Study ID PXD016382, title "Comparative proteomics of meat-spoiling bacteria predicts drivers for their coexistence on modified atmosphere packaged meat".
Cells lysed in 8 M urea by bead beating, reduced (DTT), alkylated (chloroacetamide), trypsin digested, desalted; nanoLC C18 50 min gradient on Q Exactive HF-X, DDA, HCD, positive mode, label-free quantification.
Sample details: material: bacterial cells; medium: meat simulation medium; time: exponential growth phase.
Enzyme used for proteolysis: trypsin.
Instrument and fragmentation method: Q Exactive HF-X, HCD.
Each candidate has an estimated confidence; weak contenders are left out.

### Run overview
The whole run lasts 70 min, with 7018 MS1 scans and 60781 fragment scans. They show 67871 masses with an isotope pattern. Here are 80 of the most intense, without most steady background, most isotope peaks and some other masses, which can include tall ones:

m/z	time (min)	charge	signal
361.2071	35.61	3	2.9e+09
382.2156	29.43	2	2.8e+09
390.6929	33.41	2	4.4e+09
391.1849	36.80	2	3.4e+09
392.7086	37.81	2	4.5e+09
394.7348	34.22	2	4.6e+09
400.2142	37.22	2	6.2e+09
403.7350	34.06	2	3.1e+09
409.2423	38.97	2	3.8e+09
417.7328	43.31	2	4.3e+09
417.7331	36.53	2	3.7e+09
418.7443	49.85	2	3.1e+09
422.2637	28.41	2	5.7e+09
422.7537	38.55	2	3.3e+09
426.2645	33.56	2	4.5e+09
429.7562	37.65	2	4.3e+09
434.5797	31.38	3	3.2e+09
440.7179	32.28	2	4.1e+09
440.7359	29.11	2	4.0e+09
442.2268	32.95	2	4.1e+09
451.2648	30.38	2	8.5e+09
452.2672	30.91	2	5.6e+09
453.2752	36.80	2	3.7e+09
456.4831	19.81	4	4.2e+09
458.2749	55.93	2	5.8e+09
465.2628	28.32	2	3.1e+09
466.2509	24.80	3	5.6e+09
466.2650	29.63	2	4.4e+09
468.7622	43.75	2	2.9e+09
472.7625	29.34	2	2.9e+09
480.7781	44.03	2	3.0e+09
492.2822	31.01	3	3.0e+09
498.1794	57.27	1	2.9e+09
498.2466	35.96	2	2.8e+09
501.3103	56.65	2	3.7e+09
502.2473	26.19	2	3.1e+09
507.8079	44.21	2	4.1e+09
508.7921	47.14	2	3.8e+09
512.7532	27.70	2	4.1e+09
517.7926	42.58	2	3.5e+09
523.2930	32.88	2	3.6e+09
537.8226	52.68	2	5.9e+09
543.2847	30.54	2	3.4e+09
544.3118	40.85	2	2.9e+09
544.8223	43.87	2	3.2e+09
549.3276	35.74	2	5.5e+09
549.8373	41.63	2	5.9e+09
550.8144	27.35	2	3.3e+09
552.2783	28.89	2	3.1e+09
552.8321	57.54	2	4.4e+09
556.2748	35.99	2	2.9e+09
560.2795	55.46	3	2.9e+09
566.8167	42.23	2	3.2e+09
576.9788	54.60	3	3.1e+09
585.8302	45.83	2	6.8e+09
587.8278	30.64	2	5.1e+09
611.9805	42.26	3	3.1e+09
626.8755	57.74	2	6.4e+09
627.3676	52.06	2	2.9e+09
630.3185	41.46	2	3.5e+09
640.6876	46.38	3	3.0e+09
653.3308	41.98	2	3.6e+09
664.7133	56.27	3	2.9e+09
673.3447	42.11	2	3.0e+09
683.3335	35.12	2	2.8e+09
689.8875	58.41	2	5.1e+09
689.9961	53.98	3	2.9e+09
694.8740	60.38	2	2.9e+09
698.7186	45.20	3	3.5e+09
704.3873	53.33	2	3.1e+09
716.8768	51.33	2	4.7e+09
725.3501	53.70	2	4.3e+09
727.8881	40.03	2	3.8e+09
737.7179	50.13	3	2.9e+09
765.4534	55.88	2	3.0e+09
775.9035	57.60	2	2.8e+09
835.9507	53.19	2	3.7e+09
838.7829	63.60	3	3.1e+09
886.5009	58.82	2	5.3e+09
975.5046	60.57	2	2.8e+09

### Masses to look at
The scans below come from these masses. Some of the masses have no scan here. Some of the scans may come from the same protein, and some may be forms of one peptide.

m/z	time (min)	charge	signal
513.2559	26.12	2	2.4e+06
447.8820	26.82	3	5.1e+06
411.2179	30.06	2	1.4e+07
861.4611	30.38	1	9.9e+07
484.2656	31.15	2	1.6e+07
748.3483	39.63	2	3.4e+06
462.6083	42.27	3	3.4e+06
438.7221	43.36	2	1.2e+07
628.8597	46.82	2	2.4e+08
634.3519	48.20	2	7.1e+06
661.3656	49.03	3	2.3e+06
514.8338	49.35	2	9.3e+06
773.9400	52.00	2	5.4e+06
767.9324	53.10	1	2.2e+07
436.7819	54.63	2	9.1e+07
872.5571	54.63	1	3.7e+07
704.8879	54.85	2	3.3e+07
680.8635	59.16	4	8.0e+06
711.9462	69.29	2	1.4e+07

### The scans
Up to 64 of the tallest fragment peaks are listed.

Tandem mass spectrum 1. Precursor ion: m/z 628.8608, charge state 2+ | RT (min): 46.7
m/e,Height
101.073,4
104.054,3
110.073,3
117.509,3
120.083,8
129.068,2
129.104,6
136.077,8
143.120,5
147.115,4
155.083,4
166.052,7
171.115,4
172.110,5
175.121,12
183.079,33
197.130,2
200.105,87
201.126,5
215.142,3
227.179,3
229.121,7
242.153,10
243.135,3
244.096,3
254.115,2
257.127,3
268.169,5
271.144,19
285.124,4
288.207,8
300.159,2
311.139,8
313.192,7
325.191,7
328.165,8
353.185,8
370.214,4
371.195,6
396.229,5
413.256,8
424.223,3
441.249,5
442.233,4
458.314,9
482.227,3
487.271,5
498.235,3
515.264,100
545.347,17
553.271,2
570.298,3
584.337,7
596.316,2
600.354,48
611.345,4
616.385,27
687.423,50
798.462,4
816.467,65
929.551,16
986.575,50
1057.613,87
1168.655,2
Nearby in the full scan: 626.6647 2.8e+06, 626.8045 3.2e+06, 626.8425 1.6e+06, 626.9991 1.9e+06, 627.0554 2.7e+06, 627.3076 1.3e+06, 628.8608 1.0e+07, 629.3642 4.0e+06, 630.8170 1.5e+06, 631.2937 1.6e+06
Sequence: AQAGLEAASGLIR
Reliability: secure
From: Ribosome-binding factor A (rbfA, A0AB35FXD5)
Fragment ions:
101.073,imm Q
129.068,internal AG
143.120,internal GL-CO
171.115,internal GL
172.110,a2
175.121,y1
183.079,b2-NH3
200.105,b2
215.142,internal LE-CO
227.179,internal LI
242.153,internal AGL
243.135,internal LE
254.115,b3-NH3
257.127,internal QAG
271.144,b3
288.207,y2
300.159,internal GLE
311.139,b4-NH3
328.165,b4
370.214,internal QAGL
371.195,internal AGLE
413.256,a5
424.223,b5-NH3
441.249,b5
458.314,y4
545.347,y5
553.271,b6-NH3
570.298,b6
584.337,y12-H2O++
616.385,y6
687.423,y7
798.462,y8-H2O
816.467,y8
929.551,y9
986.575,y10
1057.613,y11
1168.655,y12-NH3

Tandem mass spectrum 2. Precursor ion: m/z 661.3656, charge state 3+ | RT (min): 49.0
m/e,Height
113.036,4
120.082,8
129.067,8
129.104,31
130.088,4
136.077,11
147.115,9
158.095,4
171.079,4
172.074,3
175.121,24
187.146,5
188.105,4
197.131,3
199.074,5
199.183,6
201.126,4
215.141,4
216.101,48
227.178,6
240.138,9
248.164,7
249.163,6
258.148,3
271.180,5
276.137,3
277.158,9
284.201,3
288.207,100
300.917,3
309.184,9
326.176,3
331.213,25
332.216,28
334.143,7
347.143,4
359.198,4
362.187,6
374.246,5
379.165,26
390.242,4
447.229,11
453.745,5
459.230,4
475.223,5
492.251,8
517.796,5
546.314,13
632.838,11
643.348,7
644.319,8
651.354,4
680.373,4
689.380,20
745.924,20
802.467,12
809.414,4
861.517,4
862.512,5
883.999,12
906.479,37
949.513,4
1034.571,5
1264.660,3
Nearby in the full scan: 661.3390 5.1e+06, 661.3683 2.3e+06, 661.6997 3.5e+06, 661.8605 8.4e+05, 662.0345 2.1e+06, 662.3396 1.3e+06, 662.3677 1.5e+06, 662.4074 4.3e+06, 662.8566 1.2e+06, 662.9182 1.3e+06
Sequence: TNYLILTEKPSAAANFTK
Reliability: secure
From: Type IA DNA topoisomerase (KII88_09275, A0AB35G2K4)
Fragment ions:
120.082,imm F
129.104,y1-H2O
130.088,y1-NH3
136.077,imm Y
147.115,y1
187.146,internal LT-CO
188.105,a2
197.131,internal LT-H2O
199.074,b2-NH3
199.183,internal LI-CO
215.141,internal LT
216.101,b2
227.178,internal LI
240.138,internal EK-H2O
248.164,y2
249.163,internal YL-CO
258.148,internal EK
277.158,internal YL
359.198,internal TEK
379.165,b3
390.242,internal YLI
453.745,y9++
475.223,b4-NH3
492.251,b4
517.796,y10++
632.838,y12++
651.354,y6
680.373,y13-H2O++
689.380,y13++
745.924,y14++
802.467,y15++
883.999,y16++
906.479,y9
1034.571,y10
1264.660,y12

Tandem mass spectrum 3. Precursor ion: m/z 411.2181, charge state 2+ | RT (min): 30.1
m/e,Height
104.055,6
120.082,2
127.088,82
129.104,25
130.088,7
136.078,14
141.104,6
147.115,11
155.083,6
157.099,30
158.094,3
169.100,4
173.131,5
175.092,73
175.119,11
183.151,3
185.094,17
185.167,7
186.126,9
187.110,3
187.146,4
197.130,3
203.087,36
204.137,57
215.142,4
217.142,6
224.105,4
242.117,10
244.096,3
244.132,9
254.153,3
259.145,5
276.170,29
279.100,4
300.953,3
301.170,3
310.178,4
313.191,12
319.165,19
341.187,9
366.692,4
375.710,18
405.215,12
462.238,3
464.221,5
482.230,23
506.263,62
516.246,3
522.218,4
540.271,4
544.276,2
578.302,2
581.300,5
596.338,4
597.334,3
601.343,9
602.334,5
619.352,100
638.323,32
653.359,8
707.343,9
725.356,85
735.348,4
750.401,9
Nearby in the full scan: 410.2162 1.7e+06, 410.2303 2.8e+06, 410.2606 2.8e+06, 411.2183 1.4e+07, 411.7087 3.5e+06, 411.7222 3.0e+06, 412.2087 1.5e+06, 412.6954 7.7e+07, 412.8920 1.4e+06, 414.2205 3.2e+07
Sequence: AMLTETR
Reliability: secure
From: Type IA DNA topoisomerase (KII88_09275, A0AB35G2K4)
Fragment ions:
104.055,imm M
158.094,y1-NH3
175.092,a2
175.119,y1
203.087,b2
259.145,y2-NH3
276.170,y2
301.170,y5-H2O++
310.178,y5++
366.692,y6-H2O++
405.215,y3
506.263,y4
601.343,y5-H2O
619.352,y5

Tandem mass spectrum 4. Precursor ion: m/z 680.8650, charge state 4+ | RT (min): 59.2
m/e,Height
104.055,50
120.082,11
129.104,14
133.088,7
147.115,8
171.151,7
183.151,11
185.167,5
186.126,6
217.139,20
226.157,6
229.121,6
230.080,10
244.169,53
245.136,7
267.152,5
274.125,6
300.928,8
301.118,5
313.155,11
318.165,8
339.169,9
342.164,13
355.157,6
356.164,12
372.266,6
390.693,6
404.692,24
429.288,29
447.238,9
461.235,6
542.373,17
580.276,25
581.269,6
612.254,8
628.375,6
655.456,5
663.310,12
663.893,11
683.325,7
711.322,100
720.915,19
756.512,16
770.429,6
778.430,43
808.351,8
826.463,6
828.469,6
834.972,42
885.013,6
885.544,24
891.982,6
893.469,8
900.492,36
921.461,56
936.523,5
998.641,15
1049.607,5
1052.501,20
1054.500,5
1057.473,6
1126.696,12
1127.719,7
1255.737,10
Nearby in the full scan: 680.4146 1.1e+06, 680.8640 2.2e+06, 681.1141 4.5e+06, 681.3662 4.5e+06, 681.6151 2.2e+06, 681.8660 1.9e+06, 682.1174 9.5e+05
Sequence: VVEHDMPIMLDNAEQLETLLGKPK
Reliability: secure
From: Type IA DNA topoisomerase (KII88_09275, A0AB35G2K4)
Fragment ions:
104.055,imm M
129.104,y1-H2O
147.115,y1
171.151,a2
186.126,internal GK
217.139,internal IM-CO
226.157,y2-H2O
229.121,internal VE
230.080,internal DN
244.169,y2
245.136,internal IM
301.118,internal DNA
356.164,b6++
372.266,y3
404.692,b7++
429.288,y4
447.238,b4-H2O
461.235,b8++
542.373,y5
580.276,b5
628.375,y11++
655.456,y6
663.893,y12++
683.325,a6
711.322,b6
720.915,y13++
756.512,y7
778.430,y14++
826.463,y15-NH3++
834.972,y15++
885.544,y8
891.982,y16-NH3++
893.469,a8
900.492,y16++
921.461,b8
998.641,y9
1052.501,b9
1126.696,y10
1255.737,y11

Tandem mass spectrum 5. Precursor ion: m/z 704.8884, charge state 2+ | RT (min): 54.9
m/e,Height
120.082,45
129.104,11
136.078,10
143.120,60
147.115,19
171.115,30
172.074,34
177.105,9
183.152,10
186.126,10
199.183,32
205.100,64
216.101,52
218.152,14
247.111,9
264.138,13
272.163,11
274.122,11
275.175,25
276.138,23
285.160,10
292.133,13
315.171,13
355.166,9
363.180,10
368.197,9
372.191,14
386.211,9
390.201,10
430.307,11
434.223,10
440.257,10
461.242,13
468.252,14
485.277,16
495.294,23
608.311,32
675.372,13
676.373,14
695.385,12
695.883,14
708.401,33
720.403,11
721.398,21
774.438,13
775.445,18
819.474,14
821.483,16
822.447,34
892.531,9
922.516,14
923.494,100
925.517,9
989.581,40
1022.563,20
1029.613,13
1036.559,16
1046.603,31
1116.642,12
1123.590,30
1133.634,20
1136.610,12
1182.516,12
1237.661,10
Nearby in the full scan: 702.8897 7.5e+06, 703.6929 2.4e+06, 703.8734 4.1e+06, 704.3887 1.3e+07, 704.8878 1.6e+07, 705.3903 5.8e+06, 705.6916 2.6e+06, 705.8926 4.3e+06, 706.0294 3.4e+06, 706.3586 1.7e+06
Sequence: FGASGPAIYDVLAK
Reliability: secure
From: Type IA DNA topoisomerase (KII88_09275, A0AB35G2K4)
Fragment ions:
120.082,imm F
129.104,y1-H2O
136.078,imm Y
147.115,y1
177.105,a2
205.100,b2
216.101,internal GAS
218.152,y2
276.138,b3
430.307,y4
495.294,y9++
695.883,precursor-H2O++
708.401,y6
821.483,y7
892.531,y8
989.581,y9
1046.603,y10
1133.634,y11
Looks chimeric with: GITNVTTIFADGAK (2+), giving b2 171.115, b3 272.163, y3 275.175, b4 386.211, y4 390.201, y5 461.242, b5 485.277, y6 608.311, y7 721.398, y8 822.447, y9 923.494, y10 1022.563, y11 1136.610, y12 1237.661

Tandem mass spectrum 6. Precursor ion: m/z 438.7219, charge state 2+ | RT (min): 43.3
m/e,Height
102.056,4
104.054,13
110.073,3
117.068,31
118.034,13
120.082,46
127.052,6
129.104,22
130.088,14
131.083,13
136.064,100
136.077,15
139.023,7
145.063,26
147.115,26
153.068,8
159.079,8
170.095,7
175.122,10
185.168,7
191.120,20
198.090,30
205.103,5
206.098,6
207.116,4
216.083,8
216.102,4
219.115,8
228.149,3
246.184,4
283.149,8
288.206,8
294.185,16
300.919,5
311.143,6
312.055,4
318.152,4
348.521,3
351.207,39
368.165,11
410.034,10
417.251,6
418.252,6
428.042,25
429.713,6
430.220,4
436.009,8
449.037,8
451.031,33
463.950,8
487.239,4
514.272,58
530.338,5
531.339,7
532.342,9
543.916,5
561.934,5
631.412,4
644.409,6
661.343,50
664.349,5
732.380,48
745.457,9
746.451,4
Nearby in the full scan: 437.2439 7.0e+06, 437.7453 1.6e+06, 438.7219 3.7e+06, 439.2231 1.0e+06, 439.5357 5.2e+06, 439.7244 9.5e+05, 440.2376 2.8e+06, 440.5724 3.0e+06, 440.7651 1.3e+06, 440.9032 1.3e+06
Sequence: GSAFYGFK
Reliability: secure
From: Type IA DNA topoisomerase (KII88_09275, A0AB35G2K4)
Fragment ions:
117.068,a2
120.082,imm F
127.052,b2-H2O
129.104,y1-H2O
130.088,y1-NH3
131.083,internal SA-CO
136.077,imm Y
145.063,b2
147.115,y1
159.079,internal SA
191.120,internal AF-CO
198.090,b3-H2O
216.102,b3
219.115,internal AF
283.149,internal FY-CO
294.185,y2
311.143,internal FY
351.207,y3
368.165,internal FYG
429.713,precursor-H2O++
514.272,y4
661.343,y5
732.380,y6

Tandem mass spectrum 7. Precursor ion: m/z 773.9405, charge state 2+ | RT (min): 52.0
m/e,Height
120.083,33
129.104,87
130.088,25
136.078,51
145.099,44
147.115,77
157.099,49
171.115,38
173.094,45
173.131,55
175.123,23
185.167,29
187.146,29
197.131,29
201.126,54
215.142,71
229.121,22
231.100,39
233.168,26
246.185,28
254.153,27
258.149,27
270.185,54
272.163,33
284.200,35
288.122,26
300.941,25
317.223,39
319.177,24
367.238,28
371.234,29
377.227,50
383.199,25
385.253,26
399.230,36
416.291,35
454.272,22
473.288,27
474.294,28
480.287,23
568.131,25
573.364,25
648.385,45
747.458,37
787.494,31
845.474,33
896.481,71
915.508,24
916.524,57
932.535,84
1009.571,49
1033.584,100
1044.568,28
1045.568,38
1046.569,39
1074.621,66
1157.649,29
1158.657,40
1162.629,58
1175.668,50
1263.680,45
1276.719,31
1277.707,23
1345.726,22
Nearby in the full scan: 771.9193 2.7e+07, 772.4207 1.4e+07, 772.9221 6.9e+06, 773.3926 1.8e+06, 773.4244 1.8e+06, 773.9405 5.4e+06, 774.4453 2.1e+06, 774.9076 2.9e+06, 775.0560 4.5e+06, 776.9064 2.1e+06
Sequence: LGLTETGQVSAIMVK
Reliability: secure
From: Type IA DNA topoisomerase (KII88_09275, A0AB35G2K4)
Fragment ions:
129.104,y1-H2O
130.088,y1-NH3
147.115,y1
171.115,b2
246.185,y2
254.153,internal GLT-H2O
258.149,internal VSA
272.163,internal GLT
284.200,b3
288.122,internal ETG
367.238,b4-H2O
371.234,internal VSAI
377.227,y3
385.253,b4
473.288,y4-NH3
648.385,y6
747.458,y7
915.508,y9-NH3
932.535,y9
1033.584,y10
1162.629,y11
1263.680,y12

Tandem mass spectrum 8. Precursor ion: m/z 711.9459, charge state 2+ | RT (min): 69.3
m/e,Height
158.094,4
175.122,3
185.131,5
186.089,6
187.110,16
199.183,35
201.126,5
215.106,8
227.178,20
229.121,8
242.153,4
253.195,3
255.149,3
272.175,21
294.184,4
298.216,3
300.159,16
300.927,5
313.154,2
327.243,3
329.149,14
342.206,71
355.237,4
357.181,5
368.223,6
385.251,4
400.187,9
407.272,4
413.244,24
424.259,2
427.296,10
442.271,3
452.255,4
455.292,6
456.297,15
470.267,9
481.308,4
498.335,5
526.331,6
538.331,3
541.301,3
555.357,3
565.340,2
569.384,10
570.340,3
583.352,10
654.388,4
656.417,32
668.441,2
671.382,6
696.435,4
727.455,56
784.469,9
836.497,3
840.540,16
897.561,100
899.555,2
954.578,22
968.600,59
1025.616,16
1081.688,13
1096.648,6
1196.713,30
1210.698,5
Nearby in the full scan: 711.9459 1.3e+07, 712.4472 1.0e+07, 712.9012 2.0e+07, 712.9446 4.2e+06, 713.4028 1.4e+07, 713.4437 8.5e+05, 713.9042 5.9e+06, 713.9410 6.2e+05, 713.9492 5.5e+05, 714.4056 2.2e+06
Sequence: LLDLAGLASILAPR
Reliability: secure
From: Type IA DNA topoisomerase (KII88_09275, A0AB35G2K4)
Fragment ions:
158.094,y1-NH3
175.122,y1
185.131,internal LA
199.183,a2
201.126,internal SI
227.178,b2
229.121,internal LD
242.153,internal LAG
255.149,y2-NH3
272.175,y2
298.216,internal ILA
300.159,internal DLA
342.206,b3
355.237,internal LAGL
357.181,internal DLAG
385.251,internal LASI
413.244,internal LDLA
427.296,a4
455.292,b4
456.297,y4
498.335,a5
526.331,b5
555.357,a6
565.340,b6-H2O
569.384,y5
583.352,b6
656.417,y6
668.441,a7
696.435,b7
727.455,y7
836.497,b9-H2O
840.540,y8
897.561,y9
968.600,y10
1081.688,y11
1196.713,y12
Looks chimeric with: DVNAAGILTYLFK (2+), giving b2 215.106, y2 294.184, b3 329.149, b4 400.187, y3 407.272, y5 671.382, y6 784.469, y8 954.578, y9 1025.616, y10 1096.648, y11 1210.698

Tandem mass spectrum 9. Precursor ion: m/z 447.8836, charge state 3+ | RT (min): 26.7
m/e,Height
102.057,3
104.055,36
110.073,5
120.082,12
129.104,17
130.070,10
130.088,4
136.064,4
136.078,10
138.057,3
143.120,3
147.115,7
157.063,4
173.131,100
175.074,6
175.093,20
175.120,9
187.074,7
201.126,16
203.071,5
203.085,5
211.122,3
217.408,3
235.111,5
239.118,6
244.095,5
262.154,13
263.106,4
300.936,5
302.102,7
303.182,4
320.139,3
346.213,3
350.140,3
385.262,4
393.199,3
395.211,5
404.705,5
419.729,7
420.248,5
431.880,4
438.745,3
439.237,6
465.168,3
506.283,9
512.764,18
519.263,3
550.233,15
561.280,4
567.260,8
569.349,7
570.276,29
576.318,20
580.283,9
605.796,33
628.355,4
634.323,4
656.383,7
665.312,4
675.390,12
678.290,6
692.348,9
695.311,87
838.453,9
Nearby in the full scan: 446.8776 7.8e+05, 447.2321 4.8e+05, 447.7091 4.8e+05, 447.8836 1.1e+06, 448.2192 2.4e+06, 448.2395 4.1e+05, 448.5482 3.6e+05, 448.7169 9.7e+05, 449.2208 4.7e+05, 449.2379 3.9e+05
Sequence: MADGEYVKGESR
Reliability: probable
From: Type IA DNA topoisomerase (KII88_09275, A0AB35G2K4)
Fragment ions:
102.057,imm E
104.055,imm M
136.078,imm Y
175.093,a2
175.120,y1
203.085,b2
244.095,internal ADG
262.154,y2
302.102,internal DGE
350.140,internal GEY
419.729,y7++
465.168,internal DGEY
512.764,y9++
570.276,y10++
576.318,y5
605.796,y11++
675.390,y6
838.453,y7

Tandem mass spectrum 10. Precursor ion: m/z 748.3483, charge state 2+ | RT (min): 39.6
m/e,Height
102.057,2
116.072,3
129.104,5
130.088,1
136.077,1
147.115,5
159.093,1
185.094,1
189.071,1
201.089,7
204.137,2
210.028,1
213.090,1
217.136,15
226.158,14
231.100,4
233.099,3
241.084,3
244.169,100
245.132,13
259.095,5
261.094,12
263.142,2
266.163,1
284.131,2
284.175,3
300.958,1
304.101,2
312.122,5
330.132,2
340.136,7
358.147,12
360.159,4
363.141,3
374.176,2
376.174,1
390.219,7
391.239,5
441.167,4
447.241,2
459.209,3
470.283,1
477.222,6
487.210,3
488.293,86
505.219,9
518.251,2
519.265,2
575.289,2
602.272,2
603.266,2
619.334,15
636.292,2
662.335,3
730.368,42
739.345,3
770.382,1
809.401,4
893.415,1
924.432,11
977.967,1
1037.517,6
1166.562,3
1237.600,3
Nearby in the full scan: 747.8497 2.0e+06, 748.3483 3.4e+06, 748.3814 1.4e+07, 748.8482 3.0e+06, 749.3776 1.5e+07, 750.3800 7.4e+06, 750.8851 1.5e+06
Sequence: EEAEIDFSQYHK
Reliability: secure
From: Type IA DNA topoisomerase (KII88_09275, A0AB35G2K4)
Fragment ions:
102.057,a1
129.104,y1-H2O
130.088,y1-NH3
136.077,imm Y
147.115,y1
231.100,a2
241.084,b2-H2O
259.095,b2
266.163,y2-H2O
284.175,y2
312.122,b3-H2O
330.132,b3
441.167,b4-H2O
447.241,y3
519.265,y8++
662.335,y5
739.345,precursor-H2O++
809.401,y6
924.432,y7
1037.517,y8
1166.562,y9
1237.600,y10

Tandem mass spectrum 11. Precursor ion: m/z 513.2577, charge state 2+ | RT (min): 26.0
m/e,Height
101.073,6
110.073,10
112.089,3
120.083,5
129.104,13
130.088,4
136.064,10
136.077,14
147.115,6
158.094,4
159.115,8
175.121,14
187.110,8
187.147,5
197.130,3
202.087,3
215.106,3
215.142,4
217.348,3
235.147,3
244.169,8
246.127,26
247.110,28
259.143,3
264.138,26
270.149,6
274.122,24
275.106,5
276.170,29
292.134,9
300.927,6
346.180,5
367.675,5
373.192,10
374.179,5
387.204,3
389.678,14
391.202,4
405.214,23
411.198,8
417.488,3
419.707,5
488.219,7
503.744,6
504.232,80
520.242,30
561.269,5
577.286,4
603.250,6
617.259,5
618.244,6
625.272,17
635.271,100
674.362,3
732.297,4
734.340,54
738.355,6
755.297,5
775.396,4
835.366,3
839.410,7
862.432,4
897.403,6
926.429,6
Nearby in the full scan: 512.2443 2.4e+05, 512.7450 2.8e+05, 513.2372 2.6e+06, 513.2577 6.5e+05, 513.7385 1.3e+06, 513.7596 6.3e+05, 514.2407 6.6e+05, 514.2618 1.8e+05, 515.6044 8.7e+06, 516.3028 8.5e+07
Sequence: VSTLSEM(ox)SR
Reliability: probable
From: Type IA DNA topoisomerase (KII88_09275, A0AB35G2K4)
Fragment ions:
112.089,imm R-NH3
158.094,y1-NH3
159.115,a2
175.121,y1
187.110,b2
270.149,b3-H2O
411.198,y7-H2O++
561.269,y5-CH4SO
625.272,y5
738.355,y6
839.410,y7
926.429,y8

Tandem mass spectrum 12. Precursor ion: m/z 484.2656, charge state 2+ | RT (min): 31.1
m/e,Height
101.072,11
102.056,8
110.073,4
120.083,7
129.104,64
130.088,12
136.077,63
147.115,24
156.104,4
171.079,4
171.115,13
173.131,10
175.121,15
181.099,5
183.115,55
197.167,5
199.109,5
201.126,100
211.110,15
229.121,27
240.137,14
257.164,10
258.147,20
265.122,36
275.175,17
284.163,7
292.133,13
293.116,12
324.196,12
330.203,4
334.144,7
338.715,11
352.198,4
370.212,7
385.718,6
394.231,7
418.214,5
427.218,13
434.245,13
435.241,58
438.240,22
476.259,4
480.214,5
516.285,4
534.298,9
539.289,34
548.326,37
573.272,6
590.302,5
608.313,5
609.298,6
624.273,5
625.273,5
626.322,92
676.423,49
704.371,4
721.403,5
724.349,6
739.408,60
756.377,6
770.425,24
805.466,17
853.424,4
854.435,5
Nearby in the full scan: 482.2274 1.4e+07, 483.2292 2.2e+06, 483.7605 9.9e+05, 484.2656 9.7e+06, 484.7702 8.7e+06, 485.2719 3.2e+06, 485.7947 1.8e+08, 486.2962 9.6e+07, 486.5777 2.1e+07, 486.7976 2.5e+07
Sequence: EVLSTYQK
Reliability: secure
From: Type IA DNA topoisomerase (KII88_09275, A0AB35G2K4)
Fragment ions:
101.072,imm Q
102.056,a1
129.104,y1-H2O
130.088,y1-NH3
136.077,imm Y
147.115,y1
201.126,a2
211.110,b2-H2O
229.121,b2
257.164,y2-H2O
258.147,y2-NH3
265.122,internal TY
275.175,y2
292.133,internal YQ
324.196,b3-H2O
370.212,y6++
438.240,y3
480.214,internal STYQ
539.289,y4
608.313,y5-H2O
609.298,y5-NH3
626.322,y5
721.403,y6-H2O
739.408,y6

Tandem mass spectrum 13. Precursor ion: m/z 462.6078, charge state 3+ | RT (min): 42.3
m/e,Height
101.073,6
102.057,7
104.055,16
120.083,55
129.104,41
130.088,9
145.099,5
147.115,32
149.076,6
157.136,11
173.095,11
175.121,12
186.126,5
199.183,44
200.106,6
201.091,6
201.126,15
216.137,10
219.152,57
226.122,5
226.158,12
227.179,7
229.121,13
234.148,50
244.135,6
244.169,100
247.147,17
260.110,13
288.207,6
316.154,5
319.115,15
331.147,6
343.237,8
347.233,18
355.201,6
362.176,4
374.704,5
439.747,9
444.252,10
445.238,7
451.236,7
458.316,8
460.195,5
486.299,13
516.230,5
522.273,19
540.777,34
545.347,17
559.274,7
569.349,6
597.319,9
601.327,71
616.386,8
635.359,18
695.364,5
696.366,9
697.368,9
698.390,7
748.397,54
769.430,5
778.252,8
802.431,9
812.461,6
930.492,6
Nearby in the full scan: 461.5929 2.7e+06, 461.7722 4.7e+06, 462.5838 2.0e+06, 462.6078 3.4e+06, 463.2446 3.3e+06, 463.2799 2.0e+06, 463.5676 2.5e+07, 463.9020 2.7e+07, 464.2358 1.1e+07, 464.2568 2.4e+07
Sequence: KAQAGLEAASGLIR as its M+1 isotope
Reliability: probable
From: Ribosome-binding factor A (rbfA, A0AB35FXD5)
Fragment ions:
101.073,imm Q
102.057,imm E
175.121,y1
288.207,y2
458.316,y4
545.347,y5
569.349,b6
616.386,y6
698.390,b7
769.430,b8

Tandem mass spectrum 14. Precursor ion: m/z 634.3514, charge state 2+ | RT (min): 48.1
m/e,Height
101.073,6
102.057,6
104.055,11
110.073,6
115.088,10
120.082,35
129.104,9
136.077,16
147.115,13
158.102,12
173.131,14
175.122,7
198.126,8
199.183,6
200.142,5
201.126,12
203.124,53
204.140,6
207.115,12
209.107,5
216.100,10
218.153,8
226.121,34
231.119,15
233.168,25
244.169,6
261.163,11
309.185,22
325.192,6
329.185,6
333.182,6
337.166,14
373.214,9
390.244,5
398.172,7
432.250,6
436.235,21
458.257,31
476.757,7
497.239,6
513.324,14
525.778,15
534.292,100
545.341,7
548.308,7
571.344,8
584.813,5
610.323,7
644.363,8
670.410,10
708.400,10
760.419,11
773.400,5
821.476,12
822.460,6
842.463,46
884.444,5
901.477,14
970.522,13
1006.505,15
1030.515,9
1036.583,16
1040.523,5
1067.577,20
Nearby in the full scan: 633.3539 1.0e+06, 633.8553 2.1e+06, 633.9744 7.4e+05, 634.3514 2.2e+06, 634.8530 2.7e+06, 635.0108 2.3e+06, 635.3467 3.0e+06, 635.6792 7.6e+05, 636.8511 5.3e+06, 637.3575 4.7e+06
Sequence: VTPQGDVIPWR
Reliability: secure
From: Type IA DNA topoisomerase (KII88_09275, A0AB35G2K4)
Fragment ions:
101.073,imm Q
173.131,a2
175.122,y1
201.126,b2
398.172,internal PQGD
458.257,y3
476.757,y8-H2O++
497.239,internal PQGDV
525.778,y9-NH3++
534.292,y9++
571.344,y4
584.813,y10++
610.323,internal PQGDVI
670.410,y5
842.463,y7
970.522,y8
1067.577,y9

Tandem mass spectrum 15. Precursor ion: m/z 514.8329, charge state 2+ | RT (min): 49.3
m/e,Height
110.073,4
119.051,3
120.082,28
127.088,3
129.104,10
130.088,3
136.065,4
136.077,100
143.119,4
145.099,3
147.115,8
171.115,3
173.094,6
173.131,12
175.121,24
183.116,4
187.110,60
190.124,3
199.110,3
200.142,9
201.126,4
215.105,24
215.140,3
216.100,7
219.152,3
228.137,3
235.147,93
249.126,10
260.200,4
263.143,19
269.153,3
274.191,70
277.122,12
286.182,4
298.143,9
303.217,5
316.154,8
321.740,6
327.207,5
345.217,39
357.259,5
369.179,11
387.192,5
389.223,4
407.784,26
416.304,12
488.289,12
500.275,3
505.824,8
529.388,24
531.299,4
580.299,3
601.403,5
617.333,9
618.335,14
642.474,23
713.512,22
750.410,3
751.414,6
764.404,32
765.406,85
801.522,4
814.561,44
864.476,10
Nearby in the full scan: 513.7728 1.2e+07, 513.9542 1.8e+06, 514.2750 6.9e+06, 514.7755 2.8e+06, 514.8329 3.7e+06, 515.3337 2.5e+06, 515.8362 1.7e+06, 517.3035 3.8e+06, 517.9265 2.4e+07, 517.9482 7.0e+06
Sequence: DVTALLLKR
Reliability: secure
From: Ribosome-binding factor A (rbfA, A0AB35FXD5)
Fragment ions:
175.121,y1
187.110,a2
215.105,b2
286.182,internal TAL
298.143,b3-H2O
303.217,y2
316.154,b3
321.740,y5++
357.259,y6++
369.179,b4-H2O
387.192,b4
407.784,y7++
416.304,y3
500.275,b5
505.824,precursor-H2O++
529.388,y4
642.474,y5
713.512,y6
814.561,y7

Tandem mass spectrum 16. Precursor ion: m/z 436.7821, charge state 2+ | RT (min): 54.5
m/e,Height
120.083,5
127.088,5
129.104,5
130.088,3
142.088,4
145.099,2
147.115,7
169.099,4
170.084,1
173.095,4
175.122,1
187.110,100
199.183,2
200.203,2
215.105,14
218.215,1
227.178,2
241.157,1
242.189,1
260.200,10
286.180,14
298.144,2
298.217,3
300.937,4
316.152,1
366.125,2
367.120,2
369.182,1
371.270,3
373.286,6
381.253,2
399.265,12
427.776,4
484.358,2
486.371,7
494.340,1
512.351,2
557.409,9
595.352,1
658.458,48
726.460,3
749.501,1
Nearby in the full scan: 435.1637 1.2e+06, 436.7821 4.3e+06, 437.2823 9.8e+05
Compared with scan 15, this peptide measures about 156.10 Da lighter. Shared peaks include scan 15's b2 and b3. Moved by the same mass: scan 15's y2 to 147.115 (y1 here), y3 to 260.200 (y2 here), y4 to 373.286 (y3 here), y5 to 486.371 (y4 here), y6 to 557.409 (y5 here).
Sequence: DVTALLLK
Reliability: secure
From: Ribosome-binding factor A (rbfA, A0AB35FXD5)
Fragment ions:
129.104,y1-H2O
130.088,y1-NH3
145.099,internal TA-CO
147.115,y1
173.095,internal TA
187.110,a2
199.183,internal LL-CO
215.105,b2
227.178,internal LL
242.189,y2-H2O
260.200,y2
286.180,internal TAL
298.144,b3-H2O
298.217,internal ALL
316.152,b3
369.182,b4-H2O
373.286,y3
399.265,internal TALL
427.776,precursor-H2O++
486.371,y4
557.409,y5
595.352,b6-H2O
658.458,y6

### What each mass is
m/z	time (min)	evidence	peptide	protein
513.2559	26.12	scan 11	VSTLSEM(ox)SR	Type IA DNA topoisomerase (A0AB35G2K4)
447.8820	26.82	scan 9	MADGEYVKGESR	Type IA DNA topoisomerase (A0AB35G2K4)
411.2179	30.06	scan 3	AMLTETR	Type IA DNA topoisomerase (A0AB35G2K4)
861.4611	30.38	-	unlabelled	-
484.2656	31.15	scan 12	EVLSTYQK	Type IA DNA topoisomerase (A0AB35G2K4)
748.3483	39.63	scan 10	EEAEIDFSQYHK	Type IA DNA topoisomerase (A0AB35G2K4)
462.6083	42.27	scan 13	KAQAGLEAASGLIR as its M+1 isotope	rbfA
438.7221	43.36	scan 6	GSAFYGFK	Type IA DNA topoisomerase (A0AB35G2K4)
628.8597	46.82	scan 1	AQAGLEAASGLIR	rbfA
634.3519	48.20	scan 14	VTPQGDVIPWR	Type IA DNA topoisomerase (A0AB35G2K4)
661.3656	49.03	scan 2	TNYLILTEKPSAAANFTK	Type IA DNA topoisomerase (A0AB35G2K4)
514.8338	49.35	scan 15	DVTALLLKR	rbfA
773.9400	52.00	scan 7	LGLTETGQVSAIMVK	Type IA DNA topoisomerase (A0AB35G2K4)
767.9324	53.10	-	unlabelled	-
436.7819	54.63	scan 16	DVTALLLK	rbfA
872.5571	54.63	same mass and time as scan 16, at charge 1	DVTALLLK	rbfA
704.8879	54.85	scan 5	FGASGPAIYDVLAK	Type IA DNA topoisomerase (A0AB35G2K4)
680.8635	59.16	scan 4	VVEHDMPIMLDNAEQLETLLGKPK	Type IA DNA topoisomerase (A0AB35G2K4)
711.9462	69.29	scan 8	LLDLAGLASILAPR	Type IA DNA topoisomerase (A0AB35G2K4)

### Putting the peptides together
- Scans 1, 13, 15 and 16: 4 peptides of Ribosome-binding factor A (rbfA, A0AB35FXD5). These scans cover residues 17-25 and 64-77 of its 117 residues.
- Scans 2, 3, 4, 5, 6, 7, 8, 9, 10, 11, 12 and 14: 12 peptides of Type IA DNA topoisomerase (KII88_09275, A0AB35G2K4). These scans cover residues 2-19, 169-180, 251-261, 266-277, 295-308, 314-321, 399-412, 514-522, 526-532, 535-549, 586-609 and 679-686 of its 693 residues.